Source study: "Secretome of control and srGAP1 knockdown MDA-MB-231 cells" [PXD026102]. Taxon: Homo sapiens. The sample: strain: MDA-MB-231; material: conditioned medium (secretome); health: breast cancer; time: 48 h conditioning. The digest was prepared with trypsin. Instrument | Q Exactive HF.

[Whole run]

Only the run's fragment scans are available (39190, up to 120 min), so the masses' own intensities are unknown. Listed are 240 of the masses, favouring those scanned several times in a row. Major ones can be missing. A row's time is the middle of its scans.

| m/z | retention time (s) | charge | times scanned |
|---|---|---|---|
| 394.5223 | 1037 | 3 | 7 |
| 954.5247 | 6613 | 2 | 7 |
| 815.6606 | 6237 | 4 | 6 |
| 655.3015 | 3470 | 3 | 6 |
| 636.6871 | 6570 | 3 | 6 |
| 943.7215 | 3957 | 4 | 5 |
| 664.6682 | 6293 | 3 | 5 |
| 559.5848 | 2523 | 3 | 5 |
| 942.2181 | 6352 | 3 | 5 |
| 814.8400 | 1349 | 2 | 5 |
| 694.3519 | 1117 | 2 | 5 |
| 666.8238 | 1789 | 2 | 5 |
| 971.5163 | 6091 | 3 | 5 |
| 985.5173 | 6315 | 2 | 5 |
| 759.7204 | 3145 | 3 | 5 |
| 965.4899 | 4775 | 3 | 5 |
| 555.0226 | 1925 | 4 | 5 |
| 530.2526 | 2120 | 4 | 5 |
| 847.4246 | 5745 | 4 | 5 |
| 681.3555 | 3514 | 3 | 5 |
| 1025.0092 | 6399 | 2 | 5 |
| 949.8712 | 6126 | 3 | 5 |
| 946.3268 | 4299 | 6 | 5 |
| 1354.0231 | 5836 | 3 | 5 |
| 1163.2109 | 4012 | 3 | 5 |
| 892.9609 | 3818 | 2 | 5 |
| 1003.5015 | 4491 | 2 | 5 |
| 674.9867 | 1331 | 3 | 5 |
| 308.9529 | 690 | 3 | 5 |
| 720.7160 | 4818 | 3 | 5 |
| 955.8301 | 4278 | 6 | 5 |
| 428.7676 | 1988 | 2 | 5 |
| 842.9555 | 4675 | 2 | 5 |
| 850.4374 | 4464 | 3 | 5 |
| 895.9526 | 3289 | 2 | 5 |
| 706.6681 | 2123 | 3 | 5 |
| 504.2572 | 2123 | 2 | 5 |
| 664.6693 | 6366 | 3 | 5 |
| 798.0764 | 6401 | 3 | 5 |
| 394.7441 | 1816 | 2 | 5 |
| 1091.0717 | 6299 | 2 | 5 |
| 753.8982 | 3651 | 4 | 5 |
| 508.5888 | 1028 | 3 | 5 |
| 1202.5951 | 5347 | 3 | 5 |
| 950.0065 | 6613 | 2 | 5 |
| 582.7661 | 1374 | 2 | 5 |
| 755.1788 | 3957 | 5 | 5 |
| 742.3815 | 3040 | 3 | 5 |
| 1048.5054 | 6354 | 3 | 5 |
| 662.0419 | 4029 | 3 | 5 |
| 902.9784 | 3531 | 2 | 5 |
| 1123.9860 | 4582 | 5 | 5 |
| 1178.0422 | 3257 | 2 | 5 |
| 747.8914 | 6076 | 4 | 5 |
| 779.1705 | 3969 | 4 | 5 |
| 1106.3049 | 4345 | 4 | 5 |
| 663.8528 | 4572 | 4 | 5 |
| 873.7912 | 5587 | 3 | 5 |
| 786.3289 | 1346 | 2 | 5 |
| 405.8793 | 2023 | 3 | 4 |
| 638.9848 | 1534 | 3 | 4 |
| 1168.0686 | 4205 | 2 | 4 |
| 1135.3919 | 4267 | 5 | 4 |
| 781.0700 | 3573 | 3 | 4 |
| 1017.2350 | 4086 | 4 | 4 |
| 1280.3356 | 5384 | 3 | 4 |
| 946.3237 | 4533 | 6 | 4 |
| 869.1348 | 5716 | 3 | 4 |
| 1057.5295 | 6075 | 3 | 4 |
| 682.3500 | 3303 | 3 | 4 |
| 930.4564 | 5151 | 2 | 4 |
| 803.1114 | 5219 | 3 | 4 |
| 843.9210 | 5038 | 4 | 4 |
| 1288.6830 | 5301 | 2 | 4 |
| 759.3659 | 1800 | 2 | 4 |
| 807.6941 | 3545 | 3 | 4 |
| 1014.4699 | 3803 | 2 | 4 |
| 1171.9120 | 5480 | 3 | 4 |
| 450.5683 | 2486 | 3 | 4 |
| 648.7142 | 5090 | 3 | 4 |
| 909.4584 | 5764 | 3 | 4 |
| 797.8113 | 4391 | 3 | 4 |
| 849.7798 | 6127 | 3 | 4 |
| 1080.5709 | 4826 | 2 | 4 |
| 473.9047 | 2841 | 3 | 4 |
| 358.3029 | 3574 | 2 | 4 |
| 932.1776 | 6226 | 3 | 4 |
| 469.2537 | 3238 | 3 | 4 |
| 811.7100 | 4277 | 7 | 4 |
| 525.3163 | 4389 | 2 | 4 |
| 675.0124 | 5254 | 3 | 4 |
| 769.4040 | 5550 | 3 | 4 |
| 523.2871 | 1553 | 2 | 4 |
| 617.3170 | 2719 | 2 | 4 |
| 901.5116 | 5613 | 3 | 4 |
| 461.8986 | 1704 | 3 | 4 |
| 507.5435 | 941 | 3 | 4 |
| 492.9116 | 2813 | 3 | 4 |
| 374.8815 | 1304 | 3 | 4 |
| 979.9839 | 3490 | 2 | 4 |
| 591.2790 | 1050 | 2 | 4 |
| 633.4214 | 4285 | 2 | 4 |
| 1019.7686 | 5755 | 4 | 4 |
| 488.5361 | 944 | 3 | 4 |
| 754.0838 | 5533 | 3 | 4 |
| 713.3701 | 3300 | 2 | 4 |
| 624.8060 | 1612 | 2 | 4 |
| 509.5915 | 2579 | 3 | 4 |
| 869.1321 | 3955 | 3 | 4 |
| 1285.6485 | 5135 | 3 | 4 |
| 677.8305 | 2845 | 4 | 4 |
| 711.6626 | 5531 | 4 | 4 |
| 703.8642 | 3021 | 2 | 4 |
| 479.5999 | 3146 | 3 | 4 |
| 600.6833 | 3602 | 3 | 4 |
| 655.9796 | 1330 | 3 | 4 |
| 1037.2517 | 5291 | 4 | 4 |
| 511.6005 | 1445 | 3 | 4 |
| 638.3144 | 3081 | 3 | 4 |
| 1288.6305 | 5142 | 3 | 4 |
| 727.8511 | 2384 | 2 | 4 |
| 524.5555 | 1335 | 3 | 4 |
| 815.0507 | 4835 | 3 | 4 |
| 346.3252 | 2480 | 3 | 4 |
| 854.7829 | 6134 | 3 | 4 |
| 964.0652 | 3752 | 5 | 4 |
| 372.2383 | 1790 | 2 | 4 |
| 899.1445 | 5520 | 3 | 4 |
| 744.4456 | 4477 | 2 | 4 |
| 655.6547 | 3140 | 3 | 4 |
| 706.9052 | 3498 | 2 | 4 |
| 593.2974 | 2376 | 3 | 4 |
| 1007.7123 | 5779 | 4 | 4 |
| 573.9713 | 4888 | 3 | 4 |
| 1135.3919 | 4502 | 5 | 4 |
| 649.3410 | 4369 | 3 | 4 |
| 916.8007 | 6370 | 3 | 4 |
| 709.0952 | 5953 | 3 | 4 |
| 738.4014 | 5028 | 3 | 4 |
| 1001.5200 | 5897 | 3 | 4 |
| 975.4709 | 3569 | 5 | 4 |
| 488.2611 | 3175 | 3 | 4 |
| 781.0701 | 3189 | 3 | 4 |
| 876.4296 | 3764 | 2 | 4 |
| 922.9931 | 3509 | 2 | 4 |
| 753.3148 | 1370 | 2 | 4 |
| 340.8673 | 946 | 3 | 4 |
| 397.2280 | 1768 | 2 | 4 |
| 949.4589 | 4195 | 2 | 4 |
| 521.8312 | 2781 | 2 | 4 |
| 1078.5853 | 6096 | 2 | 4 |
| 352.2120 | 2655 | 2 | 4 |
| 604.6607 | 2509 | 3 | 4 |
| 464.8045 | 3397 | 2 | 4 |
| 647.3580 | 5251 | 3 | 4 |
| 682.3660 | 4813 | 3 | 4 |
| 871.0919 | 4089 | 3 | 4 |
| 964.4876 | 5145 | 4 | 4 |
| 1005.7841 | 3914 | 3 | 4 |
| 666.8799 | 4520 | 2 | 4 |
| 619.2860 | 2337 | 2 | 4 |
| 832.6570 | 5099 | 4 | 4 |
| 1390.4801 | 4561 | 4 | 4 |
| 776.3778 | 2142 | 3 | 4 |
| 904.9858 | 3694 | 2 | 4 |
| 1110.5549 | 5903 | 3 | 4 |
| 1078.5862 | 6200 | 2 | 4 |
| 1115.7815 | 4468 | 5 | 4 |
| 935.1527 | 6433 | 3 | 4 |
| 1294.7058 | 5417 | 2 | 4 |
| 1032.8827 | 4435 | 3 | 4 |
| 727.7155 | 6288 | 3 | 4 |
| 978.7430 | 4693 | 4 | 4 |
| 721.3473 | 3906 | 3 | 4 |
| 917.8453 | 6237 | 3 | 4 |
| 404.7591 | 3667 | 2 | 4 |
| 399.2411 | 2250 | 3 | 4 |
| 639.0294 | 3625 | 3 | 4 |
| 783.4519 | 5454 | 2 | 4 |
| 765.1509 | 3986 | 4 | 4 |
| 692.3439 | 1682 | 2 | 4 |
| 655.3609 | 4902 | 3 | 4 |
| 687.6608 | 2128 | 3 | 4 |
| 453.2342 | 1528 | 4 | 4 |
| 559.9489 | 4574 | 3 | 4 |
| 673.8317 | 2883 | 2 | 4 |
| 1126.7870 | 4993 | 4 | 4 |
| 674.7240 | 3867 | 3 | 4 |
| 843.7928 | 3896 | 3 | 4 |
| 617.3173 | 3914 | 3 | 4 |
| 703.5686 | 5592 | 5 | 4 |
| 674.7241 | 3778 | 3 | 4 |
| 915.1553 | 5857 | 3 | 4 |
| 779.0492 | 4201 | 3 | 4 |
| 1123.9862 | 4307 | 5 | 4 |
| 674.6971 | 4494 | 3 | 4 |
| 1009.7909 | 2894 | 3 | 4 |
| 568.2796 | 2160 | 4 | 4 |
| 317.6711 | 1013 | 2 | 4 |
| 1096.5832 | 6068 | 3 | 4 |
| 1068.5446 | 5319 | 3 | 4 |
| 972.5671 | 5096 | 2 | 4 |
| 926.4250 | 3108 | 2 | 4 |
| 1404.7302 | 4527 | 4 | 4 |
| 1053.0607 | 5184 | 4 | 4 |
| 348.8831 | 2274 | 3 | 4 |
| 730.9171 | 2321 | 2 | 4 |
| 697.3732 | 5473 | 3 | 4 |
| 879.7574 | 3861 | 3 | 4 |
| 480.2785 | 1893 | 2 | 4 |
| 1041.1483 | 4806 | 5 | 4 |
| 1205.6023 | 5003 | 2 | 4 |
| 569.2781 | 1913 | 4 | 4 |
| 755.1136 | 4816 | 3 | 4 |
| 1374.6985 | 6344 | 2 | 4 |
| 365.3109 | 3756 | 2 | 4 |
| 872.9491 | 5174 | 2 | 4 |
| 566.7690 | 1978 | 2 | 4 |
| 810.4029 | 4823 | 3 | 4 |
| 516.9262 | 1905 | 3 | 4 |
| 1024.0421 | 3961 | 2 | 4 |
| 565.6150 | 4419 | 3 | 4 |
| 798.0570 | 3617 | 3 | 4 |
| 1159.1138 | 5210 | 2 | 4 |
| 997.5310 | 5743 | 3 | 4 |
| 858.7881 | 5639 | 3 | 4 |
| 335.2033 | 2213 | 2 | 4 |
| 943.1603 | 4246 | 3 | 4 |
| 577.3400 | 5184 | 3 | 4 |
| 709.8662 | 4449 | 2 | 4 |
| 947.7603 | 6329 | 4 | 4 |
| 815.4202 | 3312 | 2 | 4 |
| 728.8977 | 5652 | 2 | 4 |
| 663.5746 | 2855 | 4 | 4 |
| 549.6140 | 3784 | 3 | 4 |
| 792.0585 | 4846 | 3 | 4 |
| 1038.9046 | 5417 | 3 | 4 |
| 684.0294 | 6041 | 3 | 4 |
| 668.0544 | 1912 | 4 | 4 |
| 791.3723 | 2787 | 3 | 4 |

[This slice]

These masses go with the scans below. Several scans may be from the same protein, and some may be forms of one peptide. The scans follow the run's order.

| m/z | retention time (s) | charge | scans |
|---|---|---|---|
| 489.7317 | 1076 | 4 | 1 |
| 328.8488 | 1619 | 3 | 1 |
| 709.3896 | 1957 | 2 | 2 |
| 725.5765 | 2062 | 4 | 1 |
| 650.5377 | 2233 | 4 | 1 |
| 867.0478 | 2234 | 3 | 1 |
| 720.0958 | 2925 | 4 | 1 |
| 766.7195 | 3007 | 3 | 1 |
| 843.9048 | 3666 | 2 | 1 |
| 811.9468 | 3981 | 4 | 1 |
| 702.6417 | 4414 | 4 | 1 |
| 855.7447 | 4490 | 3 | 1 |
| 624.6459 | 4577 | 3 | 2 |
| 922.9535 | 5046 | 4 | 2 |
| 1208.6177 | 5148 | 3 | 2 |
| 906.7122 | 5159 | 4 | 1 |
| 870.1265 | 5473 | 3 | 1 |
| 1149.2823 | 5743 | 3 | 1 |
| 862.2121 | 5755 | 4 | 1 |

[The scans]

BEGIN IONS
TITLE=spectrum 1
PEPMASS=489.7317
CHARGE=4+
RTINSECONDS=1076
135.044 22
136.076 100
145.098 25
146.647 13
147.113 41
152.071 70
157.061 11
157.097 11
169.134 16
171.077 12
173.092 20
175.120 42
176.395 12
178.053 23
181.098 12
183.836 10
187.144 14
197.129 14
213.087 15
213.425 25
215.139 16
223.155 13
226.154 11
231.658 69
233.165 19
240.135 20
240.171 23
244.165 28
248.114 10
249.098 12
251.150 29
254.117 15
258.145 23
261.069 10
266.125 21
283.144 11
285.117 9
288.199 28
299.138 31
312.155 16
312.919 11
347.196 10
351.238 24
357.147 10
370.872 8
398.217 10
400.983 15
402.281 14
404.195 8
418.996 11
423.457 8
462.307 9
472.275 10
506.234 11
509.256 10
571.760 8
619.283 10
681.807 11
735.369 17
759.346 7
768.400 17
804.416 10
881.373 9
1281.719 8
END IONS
Labelled peaks: no ion series assigned
Sequence: no confident match

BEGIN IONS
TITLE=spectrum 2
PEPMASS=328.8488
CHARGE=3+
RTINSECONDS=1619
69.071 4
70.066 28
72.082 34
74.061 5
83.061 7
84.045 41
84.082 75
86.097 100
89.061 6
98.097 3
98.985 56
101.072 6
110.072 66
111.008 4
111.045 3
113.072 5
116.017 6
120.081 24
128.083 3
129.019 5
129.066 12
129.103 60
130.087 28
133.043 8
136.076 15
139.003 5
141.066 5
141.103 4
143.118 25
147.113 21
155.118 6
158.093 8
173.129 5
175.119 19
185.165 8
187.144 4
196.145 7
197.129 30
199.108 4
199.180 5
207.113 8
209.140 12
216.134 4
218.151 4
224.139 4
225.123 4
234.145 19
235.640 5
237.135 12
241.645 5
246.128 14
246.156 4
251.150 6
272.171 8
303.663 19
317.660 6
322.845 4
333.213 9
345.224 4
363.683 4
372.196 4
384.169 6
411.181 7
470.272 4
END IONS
Labelled peaks:
ion	m/z
y1	147.113
y1 2+	74.061
y2	234.145
y3	333.213
y4	470.272
y4 2+	235.640
y6 2+	372.196
y1-H2O	129.103
y1-NH3	130.087
y2-H2O	216.134
y6-NH3 2+	363.683
b2-H2O	224.139
b2-NH3	225.123
b3-H2O	384.169
b5-H2O 2+	317.660
a1	101.072
prec-H2O 3+	322.845
C[Carbamidomethyl]LH internal	411.181
imm(V)	72.082
imm(Q-NH3)	84.045
imm(K-NH3)	84.082
imm(L/I)	86.097
imm(H)	110.072
imm(C(cam))	133.043
Sequence: QLC[Carbamidomethyl]LHVSK [99%]
From: Polypeptide N-acetylgalactosaminyltransferase 6 (GALNT6, Q8NCL4)

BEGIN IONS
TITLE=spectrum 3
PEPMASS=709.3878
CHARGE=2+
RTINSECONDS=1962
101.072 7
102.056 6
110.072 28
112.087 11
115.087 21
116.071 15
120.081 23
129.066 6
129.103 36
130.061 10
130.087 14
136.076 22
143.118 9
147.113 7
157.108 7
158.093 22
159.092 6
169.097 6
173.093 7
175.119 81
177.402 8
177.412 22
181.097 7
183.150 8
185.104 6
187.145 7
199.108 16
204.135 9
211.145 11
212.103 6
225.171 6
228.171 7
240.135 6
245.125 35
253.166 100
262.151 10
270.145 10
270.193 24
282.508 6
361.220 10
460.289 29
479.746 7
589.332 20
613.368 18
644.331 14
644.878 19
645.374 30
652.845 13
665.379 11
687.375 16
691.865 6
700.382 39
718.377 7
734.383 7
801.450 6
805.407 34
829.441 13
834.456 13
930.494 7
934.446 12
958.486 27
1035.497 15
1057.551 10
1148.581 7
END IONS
Labelled peaks:
ion	m/z
y1	175.119
y2	262.151
y3	361.220
y4	460.289
y5	589.332
y6	718.377
y7	805.407
y8	934.446
y9	1035.497
y10	1148.581
y11 2+	652.845
b2	270.193
b5	613.368
b7	829.441
b8	958.486
b8 2+	479.746
b9	1057.551
y1-H2O	157.108
y1-NH3	158.093
y2-NH3	245.125
y11-NH3 2+	644.331
b2-NH3	253.166
a7	801.450
a8	930.494
prec-H2O 2+	700.382
imm(E)	102.056
imm(R-NH3)	112.087
Sequence: LRITESEEVVSR [99%]
From: Prelamin-A/C (LMNA, P02545)

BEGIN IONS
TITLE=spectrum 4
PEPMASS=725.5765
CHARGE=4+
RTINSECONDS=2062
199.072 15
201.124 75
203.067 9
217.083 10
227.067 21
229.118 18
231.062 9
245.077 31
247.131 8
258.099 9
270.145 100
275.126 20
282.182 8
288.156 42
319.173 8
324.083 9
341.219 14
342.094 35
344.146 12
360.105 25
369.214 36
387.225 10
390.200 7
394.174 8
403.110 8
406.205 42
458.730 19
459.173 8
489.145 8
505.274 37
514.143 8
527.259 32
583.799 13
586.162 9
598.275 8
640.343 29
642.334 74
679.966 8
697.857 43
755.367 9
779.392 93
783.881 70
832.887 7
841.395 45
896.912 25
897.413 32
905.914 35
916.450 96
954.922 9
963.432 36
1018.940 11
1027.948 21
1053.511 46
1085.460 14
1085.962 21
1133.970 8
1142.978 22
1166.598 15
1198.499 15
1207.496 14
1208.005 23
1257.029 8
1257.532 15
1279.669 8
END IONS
Labelled peaks:
ion	m/z
y3	319.173
y4	406.205
y5	505.274
y6	642.334
y7	779.392
y7 2+	390.200
y8	916.450
y8 2+	458.730
y9	1053.511
y9 2+	527.259
y10	1166.598
y10 2+	583.799
y11	1279.669
y11 2+	640.343
y12 2+	697.857
y13 2+	755.367
y14 2+	783.881
y15 2+	841.395
y16 2+	905.914
y17 2+	963.432
y18 2+	1027.948
y19 2+	1085.460
y20 2+	1142.978
y21 2+	1207.496
y22 2+	1257.029
b3	288.156
b4	387.225
y15-NH3 2+	832.887
y16-H2O 2+	896.912
y17-NH3 2+	954.922
y18-H2O 2+	1018.940
y20-H2O 2+	1133.970
y21-H2O 2+	1198.499
b3-H2O	270.145
b4-H2O	369.214
VT internal	201.124
DD-CO internal	203.067
ED-CO internal	217.083
ED-H2O internal	227.067
VE internal	229.118
DD internal	231.062
ED internal	245.077
HH-CO internal	247.131
HH internal	275.126
EDD-H2O internal	342.094
VED internal	344.146
EDD internal	360.105
DGDD internal	403.110
VEDD internal	459.173
EDDE internal	489.145
y16-H2O 2+ 13C	897.413
y19 2+ 13C	1085.962
y21 2+ 13C	1208.005
y22 2+ 13C	1257.532
Sequence: SVTVVEDDEDEDGDDLLHHHHVSGSR [99%]
From: a variant or close relative of Prelamin-A/C (LMNA, P02545)

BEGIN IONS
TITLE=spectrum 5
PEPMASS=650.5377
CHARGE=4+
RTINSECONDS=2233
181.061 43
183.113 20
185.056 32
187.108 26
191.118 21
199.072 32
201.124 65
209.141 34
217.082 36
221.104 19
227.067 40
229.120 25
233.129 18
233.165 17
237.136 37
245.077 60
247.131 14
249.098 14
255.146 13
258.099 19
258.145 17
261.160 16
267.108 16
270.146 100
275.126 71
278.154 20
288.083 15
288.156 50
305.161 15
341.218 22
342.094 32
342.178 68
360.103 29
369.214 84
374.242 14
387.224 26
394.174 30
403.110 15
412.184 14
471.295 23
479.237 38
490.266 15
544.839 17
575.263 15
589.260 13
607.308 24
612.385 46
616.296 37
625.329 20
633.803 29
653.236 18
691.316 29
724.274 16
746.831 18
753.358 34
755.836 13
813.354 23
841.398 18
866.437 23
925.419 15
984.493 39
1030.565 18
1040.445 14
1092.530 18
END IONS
Relative to scan 4, this peptide measures about 300.16 Da lighter. Recurring here: that scan's b3 and b4. Moved by the same mass: that scan's y6 to 342.178 (y3 here), y7 to 479.237 (y4 here), y8 to 616.296 (y5 here), y9 to 753.358 (y6 here), y10 to 866.437 (y7 here).
Labelled peaks:
ion	m/z
y3	342.178
y4	479.237
y5	616.296
y6	753.358
y7	866.437
y8 2+	490.266
y11 2+	633.803
y12 2+	691.316
y13 2+	755.836
y14 2+	813.354
b2	187.108
b3	288.156
b4	387.224
y13-H2O 2+	746.831
b3-H2O	270.146
b4-H2O	369.214
DGD internal	288.083
EDD-H2O internal	342.094
EDD internal	360.103
DGDD internal	403.110
HHH internal	412.184
Sequence: SVTVVEDDEDEDGDDLLHHHHVS [99%]
From: a variant or close relative of Prelamin-A/C (LMNA, P02545)

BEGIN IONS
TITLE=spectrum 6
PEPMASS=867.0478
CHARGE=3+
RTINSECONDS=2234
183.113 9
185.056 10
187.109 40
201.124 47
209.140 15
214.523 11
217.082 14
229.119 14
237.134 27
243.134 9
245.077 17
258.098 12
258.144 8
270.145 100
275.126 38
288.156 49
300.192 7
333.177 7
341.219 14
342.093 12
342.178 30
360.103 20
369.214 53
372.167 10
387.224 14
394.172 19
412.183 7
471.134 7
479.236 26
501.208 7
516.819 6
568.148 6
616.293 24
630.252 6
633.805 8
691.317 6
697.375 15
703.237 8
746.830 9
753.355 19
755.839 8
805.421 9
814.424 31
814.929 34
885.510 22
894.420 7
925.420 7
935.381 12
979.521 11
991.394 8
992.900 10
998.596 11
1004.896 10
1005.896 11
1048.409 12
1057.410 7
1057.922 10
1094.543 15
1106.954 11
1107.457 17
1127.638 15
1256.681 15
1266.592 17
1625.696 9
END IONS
The same neutral mass as scan 5, in a different charge state and at about the same time. The peaks in common include that scan's b4, y3, y4, y5, y6, y11 2+, y12 2+ and y13 2+.
Labelled peaks:
ion	m/z
y3	342.178
y4	479.236
y5	616.293
y6	753.355
y8	979.521
y9	1094.543
y11	1266.592
y11 2+	633.805
y12 2+	691.317
y13 2+	755.839
y14	1625.696
y16 2+	935.381
y17 2+	992.900
y18 2+	1057.410
y19 2+	1106.954
b2	187.109
b3	288.156
b4	387.224
y13-H2O 2+	746.830
y18-H2O 2+	1048.409
b3-H2O	270.145
b4-H2O	369.214
VT-H2O internal	183.113
VT internal	201.124
HV-CO internal	209.140
ED-CO internal	217.082
VE internal	229.119
HV internal	237.134
ED internal	245.077
HH internal	275.126
VTV internal	300.192
EDD-H2O internal	342.093
EDD internal	360.103
HHH internal	412.183
y19 2+ 13C	1107.457
Sequence: SVTVVEDDEDEDGDDLLHHHHVS [99%]
From: a variant or close relative of Prelamin-A/C (LMNA, P02545)

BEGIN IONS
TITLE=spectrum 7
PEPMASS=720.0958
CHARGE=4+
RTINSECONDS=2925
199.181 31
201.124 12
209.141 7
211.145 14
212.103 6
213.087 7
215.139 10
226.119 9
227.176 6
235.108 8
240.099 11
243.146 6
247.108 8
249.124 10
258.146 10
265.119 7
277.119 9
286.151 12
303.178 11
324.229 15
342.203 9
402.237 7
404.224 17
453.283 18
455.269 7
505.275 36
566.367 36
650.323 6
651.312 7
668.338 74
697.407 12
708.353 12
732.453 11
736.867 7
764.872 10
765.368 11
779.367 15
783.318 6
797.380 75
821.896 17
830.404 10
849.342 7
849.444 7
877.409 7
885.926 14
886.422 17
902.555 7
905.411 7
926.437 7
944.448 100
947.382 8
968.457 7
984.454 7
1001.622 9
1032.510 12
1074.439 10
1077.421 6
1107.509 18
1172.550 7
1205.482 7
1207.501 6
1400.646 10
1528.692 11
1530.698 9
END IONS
Labelled peaks:
ion	m/z
y2	303.178
y3	404.224
y4	505.275
y5	668.338
y6	797.380
y7	944.448
y8	1107.509
b3	243.146
b5	453.283
b6	566.367
b7	697.407
b12 2+	651.312
b15 2+	764.872
b16 2+	821.896
b17 2+	885.926
y2-NH3	286.151
y5-H2O	650.323
y6-H2O	779.367
y7-H2O	926.437
b3-NH3	226.119
b17-NH3 2+	877.409
LI-CO internal	199.181
PL internal	211.145
LI internal	227.176
YT-H2O internal	247.108
FE-CO internal	249.124
YT internal	265.119
FE internal	277.119
PLI internal	324.229
PLIM internal	455.269
b15 2+ 13C	765.368
b17 2+ 13C	886.422
Sequence: GGKPLIMYSC[Carbamidomethyl]HGLGGNQYFEYTTQR [99%]
From: Polypeptide N-acetylgalactosaminyltransferase 6 (GALNT6, Q8NCL4)

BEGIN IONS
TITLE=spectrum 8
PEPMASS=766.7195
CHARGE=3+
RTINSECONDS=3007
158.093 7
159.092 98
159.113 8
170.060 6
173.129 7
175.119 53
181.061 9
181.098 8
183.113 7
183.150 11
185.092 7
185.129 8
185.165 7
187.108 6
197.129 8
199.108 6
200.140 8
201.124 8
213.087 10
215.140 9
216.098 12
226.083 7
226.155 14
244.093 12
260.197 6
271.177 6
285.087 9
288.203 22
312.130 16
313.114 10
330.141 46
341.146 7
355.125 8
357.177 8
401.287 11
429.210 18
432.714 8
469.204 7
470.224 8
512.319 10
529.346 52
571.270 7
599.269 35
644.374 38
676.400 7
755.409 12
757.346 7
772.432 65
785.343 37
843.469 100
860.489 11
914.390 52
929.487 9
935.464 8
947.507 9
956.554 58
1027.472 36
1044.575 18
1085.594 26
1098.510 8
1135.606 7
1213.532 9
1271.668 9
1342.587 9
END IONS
Labelled peaks:
ion	m/z
y1	175.119
y2	288.203
y3	401.287
y4	529.346
y5	644.374
y6	772.432
y7	843.469
y8	956.554
y9	1085.594
y10	1271.668
y15 2+	935.464
b3	330.141
b4	429.210
b9	1027.472
b11	1342.587
y1-NH3	158.093
y2-NH3	271.177
y4-NH3	512.319
y6-NH3	755.409
b3-H2O	312.130
b3-NH3	313.114
LA internal	185.129
VP internal	197.129
SQ internal	216.098
PK internal	226.155
QD internal	244.093
DQL internal	357.177
PKDE internal	470.224
PKDEE internal	599.269
PKDEEW internal	785.343
imm(W)	159.092
Sequence: NSQVPKDEEWELAQDQLIR [99%]
From: Polypeptide N-acetylgalactosaminyltransferase 6 (GALNT6, Q8NCL4)

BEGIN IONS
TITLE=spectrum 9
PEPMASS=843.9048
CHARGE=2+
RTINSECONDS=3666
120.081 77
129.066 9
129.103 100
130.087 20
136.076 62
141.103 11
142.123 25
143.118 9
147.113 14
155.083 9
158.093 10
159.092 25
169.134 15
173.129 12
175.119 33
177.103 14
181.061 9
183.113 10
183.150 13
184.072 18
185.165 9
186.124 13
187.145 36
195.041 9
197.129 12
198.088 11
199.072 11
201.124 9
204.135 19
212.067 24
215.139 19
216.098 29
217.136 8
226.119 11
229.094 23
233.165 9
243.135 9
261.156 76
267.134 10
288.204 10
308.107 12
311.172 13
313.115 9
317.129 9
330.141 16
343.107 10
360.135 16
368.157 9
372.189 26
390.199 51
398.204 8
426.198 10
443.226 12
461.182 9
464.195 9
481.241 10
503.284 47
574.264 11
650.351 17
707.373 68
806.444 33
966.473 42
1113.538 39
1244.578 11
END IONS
Labelled peaks:
ion	m/z
y1	147.113
y2	204.135
y3	261.156
y4	390.199
y5	503.284
y6	650.351
y7	707.373
y8	806.444
y9	966.473
y10	1113.538
y11	1244.578
b2	215.139
b4	443.226
b5	574.264
y1-H2O	129.103
y1-NH3	130.087
y2-H2O	186.124
y4-H2O	372.189
b2-H2O	197.129
b3-H2O	311.172
b4-NH3	426.198
a2	187.145
TN-H2O internal	198.088
TN internal	216.098
NN internal	229.094
LE internal	243.135
FC[Carbamidomethyl] internal	308.107
C[Carbamidomethyl]VG internal	317.129
TNN internal	330.141
NNM internal	360.135
TNNM internal	461.182
FC[Carbamidomethyl]VG internal	464.195
imm(F)	120.081
Sequence: ITNNMFC[Carbamidomethyl]VGFLEGGK [99%]
From: Trypsin-2 (PRSS2, P07478)

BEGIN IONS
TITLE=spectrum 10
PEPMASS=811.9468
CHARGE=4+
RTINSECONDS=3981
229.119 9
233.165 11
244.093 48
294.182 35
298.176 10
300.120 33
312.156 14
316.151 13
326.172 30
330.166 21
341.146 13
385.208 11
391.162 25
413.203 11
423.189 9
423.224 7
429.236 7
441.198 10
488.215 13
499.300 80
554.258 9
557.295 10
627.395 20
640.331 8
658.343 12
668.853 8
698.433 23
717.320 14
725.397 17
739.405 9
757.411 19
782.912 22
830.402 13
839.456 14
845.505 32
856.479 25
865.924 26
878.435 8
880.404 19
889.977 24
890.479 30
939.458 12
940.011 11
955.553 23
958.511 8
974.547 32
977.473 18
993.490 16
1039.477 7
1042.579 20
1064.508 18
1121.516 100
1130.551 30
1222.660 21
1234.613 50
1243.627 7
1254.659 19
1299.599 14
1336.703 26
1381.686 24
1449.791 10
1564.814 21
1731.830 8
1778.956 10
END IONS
Labelled peaks:
ion	m/z
y4	499.300
y5	627.395
y6	698.433
y7	845.505
y8	974.547
y10	1222.660
y11	1336.703
y11 2+	668.853
y12	1449.791
y12 2+	725.397
y13	1564.814
y13 2+	782.912
y14 2+	839.456
y15	1778.956
y15 2+	889.977
b5	557.295
b6	658.343
b7	757.411
b8	856.479
b9	955.553
b10	1042.579
b12	1254.659
b6-H2O	640.331
b7-H2O	739.405
SPD internal	300.120
PDI internal	326.172
SPDI internal	413.203
DIVT internal	429.236
y15 2+ 13C	890.479
Sequence: IAEDKTVVVSPDIVTIDLNTFEFAKPVQR [99%]
From: Polypeptide N-acetylgalactosaminyltransferase 6 (GALNT6, Q8NCL4)
Further peaks fit a co-eluting peptide: EISEVFPDQFIHLGGDEVEFK [z=3] - y2 294.182, b3 330.166, y3 423.224, y8 880.404, y9 993.490, y10 1130.551, y11 1243.627

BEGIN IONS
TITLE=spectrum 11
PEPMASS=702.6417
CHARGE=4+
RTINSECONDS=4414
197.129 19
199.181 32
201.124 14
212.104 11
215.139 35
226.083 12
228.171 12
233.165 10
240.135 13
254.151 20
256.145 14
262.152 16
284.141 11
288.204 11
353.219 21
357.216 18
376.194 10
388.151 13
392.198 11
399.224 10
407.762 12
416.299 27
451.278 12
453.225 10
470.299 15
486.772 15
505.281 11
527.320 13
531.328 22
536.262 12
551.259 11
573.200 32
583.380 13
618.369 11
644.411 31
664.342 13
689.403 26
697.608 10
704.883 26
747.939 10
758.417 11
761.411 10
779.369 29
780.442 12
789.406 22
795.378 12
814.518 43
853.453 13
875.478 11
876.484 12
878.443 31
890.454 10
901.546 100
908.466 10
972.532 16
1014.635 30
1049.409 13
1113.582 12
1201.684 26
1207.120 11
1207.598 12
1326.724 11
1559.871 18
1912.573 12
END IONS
Labelled peaks:
ion	m/z
y2	288.204
y3	416.299
y4	531.328
y5	644.411
y7	814.518
y7 2+	407.762
y8	901.546
y8 2+	451.278
y9	1014.635
y14	1559.871
y14 2+	780.442
b2	228.171
b3	357.216
b4	470.299
b5	583.380
GLLD internal	399.224
Sequence: VKELLVDC[Carbamidomethyl]YKPTEAFISGLLDKIR [99%]
From: Protein phosphatase 1 regulatory subunit 14B (PPP1R14B, Q96C90) (or a close relative)

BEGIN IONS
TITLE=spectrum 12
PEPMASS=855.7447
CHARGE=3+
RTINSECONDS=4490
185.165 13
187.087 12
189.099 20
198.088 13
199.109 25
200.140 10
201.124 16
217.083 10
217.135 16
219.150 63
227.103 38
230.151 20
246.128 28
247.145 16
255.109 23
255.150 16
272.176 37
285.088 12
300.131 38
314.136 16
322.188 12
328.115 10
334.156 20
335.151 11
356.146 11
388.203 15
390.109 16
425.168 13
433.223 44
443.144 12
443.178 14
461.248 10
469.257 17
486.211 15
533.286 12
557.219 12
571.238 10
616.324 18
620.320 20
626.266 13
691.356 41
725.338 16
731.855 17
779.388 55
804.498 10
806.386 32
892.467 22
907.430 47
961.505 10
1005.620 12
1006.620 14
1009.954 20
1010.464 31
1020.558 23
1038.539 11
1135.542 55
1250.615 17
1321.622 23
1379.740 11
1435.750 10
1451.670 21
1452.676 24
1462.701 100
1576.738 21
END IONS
Labelled peaks:
ion	m/z
y2	322.188
y3	469.257
y4	616.324
y5	779.388
y6	892.467
y7	1020.558
y9	1250.615
y11	1462.701
y11 2+	731.855
y12	1576.738
y16 2+	1009.954
b2	247.145
b3	433.223
a2	219.150
PES internal	314.136
PDD internal	328.115
PDDD internal	443.144
PESE internal	443.178
PESEN internal	557.219
PDDDK internal	571.238
y16 2+ 13C	1010.464
Sequence: VFWIPESENPDDDKIYFFFR at M+1 [98%]
From: Semaphorin-3B (SEMA3B, Q13214)

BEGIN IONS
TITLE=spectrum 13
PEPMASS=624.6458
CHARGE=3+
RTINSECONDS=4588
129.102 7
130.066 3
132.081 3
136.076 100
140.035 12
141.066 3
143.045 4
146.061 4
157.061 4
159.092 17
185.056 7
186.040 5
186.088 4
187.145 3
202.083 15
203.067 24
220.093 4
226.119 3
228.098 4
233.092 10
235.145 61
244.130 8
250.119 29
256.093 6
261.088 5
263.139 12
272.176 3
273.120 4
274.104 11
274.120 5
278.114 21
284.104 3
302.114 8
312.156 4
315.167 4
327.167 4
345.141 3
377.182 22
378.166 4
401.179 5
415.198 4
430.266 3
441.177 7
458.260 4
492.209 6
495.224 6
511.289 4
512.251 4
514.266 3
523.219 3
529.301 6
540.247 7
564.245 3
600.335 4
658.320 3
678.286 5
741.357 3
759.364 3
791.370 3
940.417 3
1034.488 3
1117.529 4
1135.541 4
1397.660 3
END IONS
Labelled peaks:
ion	m/z
y2	220.093
b2	263.139
b3	377.182
b4	540.247
b7	940.417
y2-H2O	202.083
y2-NH3	203.067
y3-H2O	273.120
y3-NH3	274.104
y4-NH3	345.141
b4-NH3	523.219
a2	235.145
a4	512.251
AN internal	186.088
KD internal	244.130
YN-CO internal	250.119
DW-CO internal	274.120
YN internal	278.114
DW internal	302.114
YVD internal	378.166
VDW internal	401.179
DWI internal	415.198
YNY internal	441.177
IKDT internal	458.260
NYVD internal	492.209
VDWI internal	514.266
YVDW internal	564.245
imm(Y)	136.076
imm(W)	159.092
Sequence: VYNYVDWIKDTIAANS [90%]
From: Trypsin-2 (PRSS2, P07478) (or a close relative)

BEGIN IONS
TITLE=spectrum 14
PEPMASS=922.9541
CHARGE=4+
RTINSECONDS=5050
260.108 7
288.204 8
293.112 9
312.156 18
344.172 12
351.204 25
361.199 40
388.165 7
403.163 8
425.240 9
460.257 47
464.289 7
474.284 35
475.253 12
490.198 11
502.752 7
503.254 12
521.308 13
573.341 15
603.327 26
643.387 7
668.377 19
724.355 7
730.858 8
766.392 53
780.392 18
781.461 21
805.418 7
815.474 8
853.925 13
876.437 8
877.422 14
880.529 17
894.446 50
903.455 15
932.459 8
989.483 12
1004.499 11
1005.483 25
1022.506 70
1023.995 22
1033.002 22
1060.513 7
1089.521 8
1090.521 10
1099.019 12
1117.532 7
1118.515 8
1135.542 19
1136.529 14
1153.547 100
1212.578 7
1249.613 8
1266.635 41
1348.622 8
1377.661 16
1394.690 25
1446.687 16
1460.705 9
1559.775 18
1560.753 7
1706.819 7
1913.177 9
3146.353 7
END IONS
Labelled peaks:
ion	m/z
y2	361.199
y3	474.284
y4	603.327
y5	766.392
y6	894.446
y7	1022.506
y8	1153.547
y9	1266.635
y10	1394.690
b4	475.253
b9	1135.542
b12	1446.687
b13	1559.775
b13 2+	780.392
b14 2+	853.925
b15 2+	903.455
b17 2+	989.483
b18 2+	1033.002
b24 3+	932.459
y2-NH3	344.172
y6-H2O	876.437
y6-NH3	877.422
y7-H2O	1004.499
y7-NH3	1005.483
y7-H2O 2+	502.752
y8-NH3	1136.529
y9-NH3	1249.613
y10-NH3	1377.661
b9-H2O	1117.532
b9-NH3	1118.515
b18-H2O 2+	1023.995
b19-H2O 2+	1089.521
MQ internal	260.108
YE internal	293.112
PDV internal	312.156
MQQ internal	388.165
PDVL internal	425.240
Sequence: FVLDC[Carbamidomethyl]KDKEPDVLFVGDSMVQLMQQYEIWR [99%]
From: Platelet-activating factor acetylhydrolase IB subunit alpha2 (PAFAH1B2, P68402)

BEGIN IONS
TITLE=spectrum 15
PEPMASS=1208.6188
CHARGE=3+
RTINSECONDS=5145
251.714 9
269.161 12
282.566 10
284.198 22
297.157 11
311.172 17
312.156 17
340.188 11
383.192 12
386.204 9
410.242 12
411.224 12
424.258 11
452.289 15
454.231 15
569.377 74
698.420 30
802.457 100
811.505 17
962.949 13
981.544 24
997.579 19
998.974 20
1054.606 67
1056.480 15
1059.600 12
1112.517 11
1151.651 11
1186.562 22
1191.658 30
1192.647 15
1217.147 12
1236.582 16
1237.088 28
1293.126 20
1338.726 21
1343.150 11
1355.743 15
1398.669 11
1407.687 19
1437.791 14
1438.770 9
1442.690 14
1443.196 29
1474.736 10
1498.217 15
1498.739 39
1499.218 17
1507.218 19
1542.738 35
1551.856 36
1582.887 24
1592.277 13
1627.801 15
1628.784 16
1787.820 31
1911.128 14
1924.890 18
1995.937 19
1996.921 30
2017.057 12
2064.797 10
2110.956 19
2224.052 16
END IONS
Labelled peaks:
ion	m/z
y5	569.377
y6	698.420
y7	811.505
y8	997.579
y9	1054.606
y10	1191.658
y11	1338.726
y12	1498.739
y13	1627.801
y14	1787.820
y15	1924.890
y15 2+	962.949
y16	1995.937
y17	2110.956
y18	2224.052
y18 2+	1112.517
y20 2+	1236.582
y21 2+	1293.126
y24 2+	1442.690
b3	284.198
y25-NH3 2+	1498.217
b5-H2O	424.258
b25-NH3 2+	1398.669
LEP internal	340.188
SVAQ internal	386.204
y20 2+ 13C	1237.088
y24 2+ 13C	1443.196
Sequence: LLGASVAQAEVLTFLDAHC[Carbamidomethyl]EC[Carbamidomethyl]FHGWLEPLLAR [99%]
From: Polypeptide N-acetylgalactosaminyltransferase 6 (GALNT6, Q8NCL4)

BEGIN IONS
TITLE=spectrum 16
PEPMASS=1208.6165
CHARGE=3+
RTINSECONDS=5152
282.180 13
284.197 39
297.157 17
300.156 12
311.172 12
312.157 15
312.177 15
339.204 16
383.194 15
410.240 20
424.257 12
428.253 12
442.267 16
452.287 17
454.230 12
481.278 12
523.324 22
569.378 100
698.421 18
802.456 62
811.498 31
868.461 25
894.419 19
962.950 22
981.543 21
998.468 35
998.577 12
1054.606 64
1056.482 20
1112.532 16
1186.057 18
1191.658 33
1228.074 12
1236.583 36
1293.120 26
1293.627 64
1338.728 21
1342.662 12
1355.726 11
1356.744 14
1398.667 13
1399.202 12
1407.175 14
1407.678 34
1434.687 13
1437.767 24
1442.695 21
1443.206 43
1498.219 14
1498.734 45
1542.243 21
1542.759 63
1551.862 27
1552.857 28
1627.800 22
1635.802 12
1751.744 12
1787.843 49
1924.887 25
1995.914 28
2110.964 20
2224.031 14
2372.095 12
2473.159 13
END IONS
The same precursor as scan 15 and at about the same time. Recurring here: that scan's y15 2+, y16, y17, y18, y18 2+, y20 2+, y21 2+ and y24 2+.
Labelled peaks:
ion	m/z
y5	569.378
y6	698.421
y7	811.498
y9	1054.606
y10	1191.658
y11	1338.728
y12	1498.734
y13	1627.800
y14	1787.843
y14 2+	894.419
y15	1924.887
y15 2+	962.950
y16	1995.914
y16 2+	998.468
y17	2110.964
y18	2224.031
y18 2+	1112.532
y19 2+	1186.057
y20 2+	1236.583
y21 2+	1293.120
y22 2+	1342.662
y24 2+	1442.695
y26 2+	1542.243
b3	284.197
b5	442.267
b25 2+	1407.175
y20-NH3 2+	1228.074
y25-NH3 2+	1498.219
b5-H2O	424.257
b6-H2O	523.324
b25-NH3 2+	1398.667
AEV internal	300.156
y21 2+ 13C	1293.627
b25 2+ 13C	1407.678
y24 2+ 13C	1443.206
Sequence: LLGASVAQAEVLTFLDAHC[Carbamidomethyl]EC[Carbamidomethyl]FHGWLEPLLAR [99%]
From: Polypeptide N-acetylgalactosaminyltransferase 6 (GALNT6, Q8NCL4)

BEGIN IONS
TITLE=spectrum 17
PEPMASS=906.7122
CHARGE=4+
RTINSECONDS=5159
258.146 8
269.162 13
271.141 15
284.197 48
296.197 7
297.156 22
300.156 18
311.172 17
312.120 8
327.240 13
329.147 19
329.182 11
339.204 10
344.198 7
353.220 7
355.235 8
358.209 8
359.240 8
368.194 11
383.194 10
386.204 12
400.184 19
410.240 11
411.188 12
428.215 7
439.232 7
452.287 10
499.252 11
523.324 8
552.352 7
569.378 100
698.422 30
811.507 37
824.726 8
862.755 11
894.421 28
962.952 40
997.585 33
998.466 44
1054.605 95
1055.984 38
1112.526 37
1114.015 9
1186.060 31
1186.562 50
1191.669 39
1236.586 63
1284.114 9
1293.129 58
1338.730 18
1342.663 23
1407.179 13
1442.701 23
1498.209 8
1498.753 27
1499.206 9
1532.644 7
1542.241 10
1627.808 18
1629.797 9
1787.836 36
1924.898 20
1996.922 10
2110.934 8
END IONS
Same neutral mass as scan 16, at another charge and at about the same time. The peaks in common include scan 16's y16 2+, y18 2+, y19 2+, y20 2+, y21 2+, y22 2+, y24 2+ and y26 2+.
Labelled peaks:
ion	m/z
y3	359.240
y5	569.378
y6	698.422
y7	811.507
y8	997.585
y9	1054.605
y10	1191.669
y11	1338.730
y12	1498.753
y13	1627.808
y14	1787.836
y14 2+	894.421
y15	1924.898
y15 2+	962.952
y16 2+	998.466
y17 2+	1055.984
y18 2+	1112.526
y19 2+	1186.060
y20 2+	1236.586
y20 3+	824.726
y21 2+	1293.129
y22 2+	1342.663
y24 2+	1442.701
y26 2+	1542.241
b3	284.197
b4	355.235
y5-NH3	552.352
y21-H2O 2+	1284.114
y25-NH3 2+	1498.209
b6-H2O	523.324
a4	327.240
ASV internal	258.146
AQA internal	271.141
AEV internal	300.156
QAE internal	329.147
LGAS internal	329.182
SVAQ internal	386.204
AQAE internal	400.184
QAEV internal	428.215
y19 2+ 13C	1186.562
Sequence: LLGASVAQAEVLTFLDAHC[Carbamidomethyl]EC[Carbamidomethyl]FHGWLEPLLAR [99%]
From: Polypeptide N-acetylgalactosaminyltransferase 6 (GALNT6, Q8NCL4)

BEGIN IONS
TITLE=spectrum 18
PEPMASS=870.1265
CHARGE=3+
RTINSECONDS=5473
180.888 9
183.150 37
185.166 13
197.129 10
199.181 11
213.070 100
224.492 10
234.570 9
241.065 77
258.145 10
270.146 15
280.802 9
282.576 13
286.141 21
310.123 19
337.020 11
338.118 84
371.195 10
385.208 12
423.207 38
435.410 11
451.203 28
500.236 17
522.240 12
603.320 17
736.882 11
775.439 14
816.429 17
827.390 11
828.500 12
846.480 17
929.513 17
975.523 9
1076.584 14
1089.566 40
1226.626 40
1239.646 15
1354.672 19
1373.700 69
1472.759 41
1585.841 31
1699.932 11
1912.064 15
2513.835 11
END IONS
Labelled peaks:
ion	m/z
y6	775.439
y7	846.480
y8	975.523
y9	1089.566
y10	1226.626
y11	1373.700
y12	1472.759
y12 2+	736.882
y13	1585.841
b2	241.065
b3	338.118
b4	451.203
b5	522.240
a2	213.070
a3	310.123
a4	423.207
Sequence: C[Pyro-carbamidomethyl]PPLATTSVIIVFHNEAWSTLLR [75%]
From: Polypeptide N-acetylgalactosaminyltransferase 6 (GALNT6, Q8NCL4), if the peptide is right

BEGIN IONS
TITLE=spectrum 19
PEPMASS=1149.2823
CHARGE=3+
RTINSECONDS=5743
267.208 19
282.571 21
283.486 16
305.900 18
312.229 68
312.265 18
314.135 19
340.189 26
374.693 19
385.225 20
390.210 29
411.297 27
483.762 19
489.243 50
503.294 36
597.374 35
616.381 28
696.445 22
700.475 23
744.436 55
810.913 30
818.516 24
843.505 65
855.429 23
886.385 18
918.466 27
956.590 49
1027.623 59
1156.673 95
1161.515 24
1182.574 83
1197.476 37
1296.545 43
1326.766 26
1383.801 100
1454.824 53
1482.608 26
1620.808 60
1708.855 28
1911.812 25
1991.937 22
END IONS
Labelled peaks:
ion	m/z
y3	390.210
y4	503.294
y5	616.381
y6	744.436
y7	843.505
y8	956.590
y9	1027.623
y10	1156.673
y12	1326.766
y13	1383.801
y14	1454.824
b3	312.229
b4	411.297
b5	597.374
b6	696.445
VVW internal	385.225
Sequence: VIVVWVGTNNHENTAEEVAGGIEAIVQLINTR [90%]
From: Platelet-activating factor acetylhydrolase IB subunit alpha2 (PAFAH1B2, P68402)

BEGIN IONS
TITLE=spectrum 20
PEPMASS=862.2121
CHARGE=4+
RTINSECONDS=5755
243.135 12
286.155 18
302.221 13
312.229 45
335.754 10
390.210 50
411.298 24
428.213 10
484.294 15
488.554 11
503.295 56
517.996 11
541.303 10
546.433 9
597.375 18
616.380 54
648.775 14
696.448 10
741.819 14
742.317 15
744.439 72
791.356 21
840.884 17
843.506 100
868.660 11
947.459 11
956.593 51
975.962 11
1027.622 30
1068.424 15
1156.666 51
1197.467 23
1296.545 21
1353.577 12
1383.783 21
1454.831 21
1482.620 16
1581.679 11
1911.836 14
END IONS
The same neutral mass as scan 19, in a different charge state and at about the same time. The peaks in common include that scan's y5, y6, y7, y8, y9, y10, y13 and y14.
Labelled peaks:
ion	m/z
y3	390.210
y4	503.295
y5	616.380
y6	744.439
y7	843.506
y8	956.593
y9	1027.622
y10	1156.666
y13	1383.783
y14	1454.831
b3	312.229
b4	411.298
b5	597.375
b6	696.448
IE internal	243.135
VW internal	286.155
VVWV internal	484.294
Sequence: VIVVWVGTNNHENTAEEVAGGIEAIVQLINTR [90%]
From: Platelet-activating factor acetylhydrolase IB subunit alpha2 (PAFAH1B2, P68402)

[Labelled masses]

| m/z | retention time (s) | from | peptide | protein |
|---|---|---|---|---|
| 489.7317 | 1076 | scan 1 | no label | - |
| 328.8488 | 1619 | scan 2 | QLC[Carbamidomethyl]LHVSK | GALNT6 |
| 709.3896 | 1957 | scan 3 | LRITESEEVVSR | LMNA |
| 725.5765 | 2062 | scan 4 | SVTVVEDDEDEDGDDLLHHHHVSGSR | a variant or close relative of LMNA |
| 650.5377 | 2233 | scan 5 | SVTVVEDDEDEDGDDLLHHHHVS | a variant or close relative of LMNA |
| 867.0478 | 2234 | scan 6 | SVTVVEDDEDEDGDDLLHHHHVS | a variant or close relative of LMNA |
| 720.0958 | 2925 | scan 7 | GGKPLIMYSC[Carbamidomethyl]HGLGGNQYFEYTTQR | GALNT6 |
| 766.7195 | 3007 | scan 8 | NSQVPKDEEWELAQDQLIR | GALNT6 |
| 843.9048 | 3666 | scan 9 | ITNNMFC[Carbamidomethyl]VGFLEGGK | PRSS2 |
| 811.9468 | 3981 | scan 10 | IAEDKTVVVSPDIVTIDLNTFEFAKPVQR | GALNT6 |
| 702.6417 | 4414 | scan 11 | VKELLVDC[Carbamidomethyl]YKPTEAFISGLLDKIR | PPP1R14B (or a close relative) |
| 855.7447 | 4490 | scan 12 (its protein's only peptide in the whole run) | VFWIPESENPDDDKIYFFFR at M+1 | SEMA3B (rests on one peptide) |
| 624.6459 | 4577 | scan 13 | VYNYVDWIKDTIAANS | PRSS2 (or a close relative) |
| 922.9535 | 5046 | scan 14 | FVLDC[Carbamidomethyl]KDKEPDVLFVGDSMVQLMQQYEIWR | PAFAH1B2 |
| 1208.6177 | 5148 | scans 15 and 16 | LLGASVAQAEVLTFLDAHC[Carbamidomethyl]EC[Carbamidomethyl]FHGWLEPLLAR | GALNT6 |
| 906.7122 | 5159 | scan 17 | LLGASVAQAEVLTFLDAHC[Carbamidomethyl]EC[Carbamidomethyl]FHGWLEPLLAR | GALNT6 |
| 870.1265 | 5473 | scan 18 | C[Pyro-carbamidomethyl]PPLATTSVIIVFHNEAWSTLLR (uncertain) | GALNT6, if the peptide is right |
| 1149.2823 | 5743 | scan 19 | VIVVWVGTNNHENTAEEVAGGIEAIVQLINTR | PAFAH1B2 |
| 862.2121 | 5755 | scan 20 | VIVVWVGTNNHENTAEEVAGGIEAIVQLINTR | PAFAH1B2 |

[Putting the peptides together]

- Scans 2, 7, 8, 10, 15, 16 and 17: 5 peptides of Polypeptide N-acetylgalactosaminyltransferase 6 (GALNT6, Q8NCL4). These scans cover residues 254-314, 518-542, 551-558 and 572-590 of its 622 residues. Scan 18 may belong here too.
- Scans 3, 4, 5 and 6: 3 peptides of Prelamin-A/C (LMNA, P02545) or of its close relatives.
- Scans 9 and 13: 2 peptides of Trypsin-2 (PRSS2, P07478). These scans cover residues 179-193 and 232-247 of its 247 residues. 1 of the peptides could also come from a close relative.
- Scans 14, 19 and 20: 2 peptides of Platelet-activating factor acetylhydrolase IB subunit alpha2 (PAFAH1B2, P68402). These scans cover residues 31-60 and 97-128 of its 229 residues.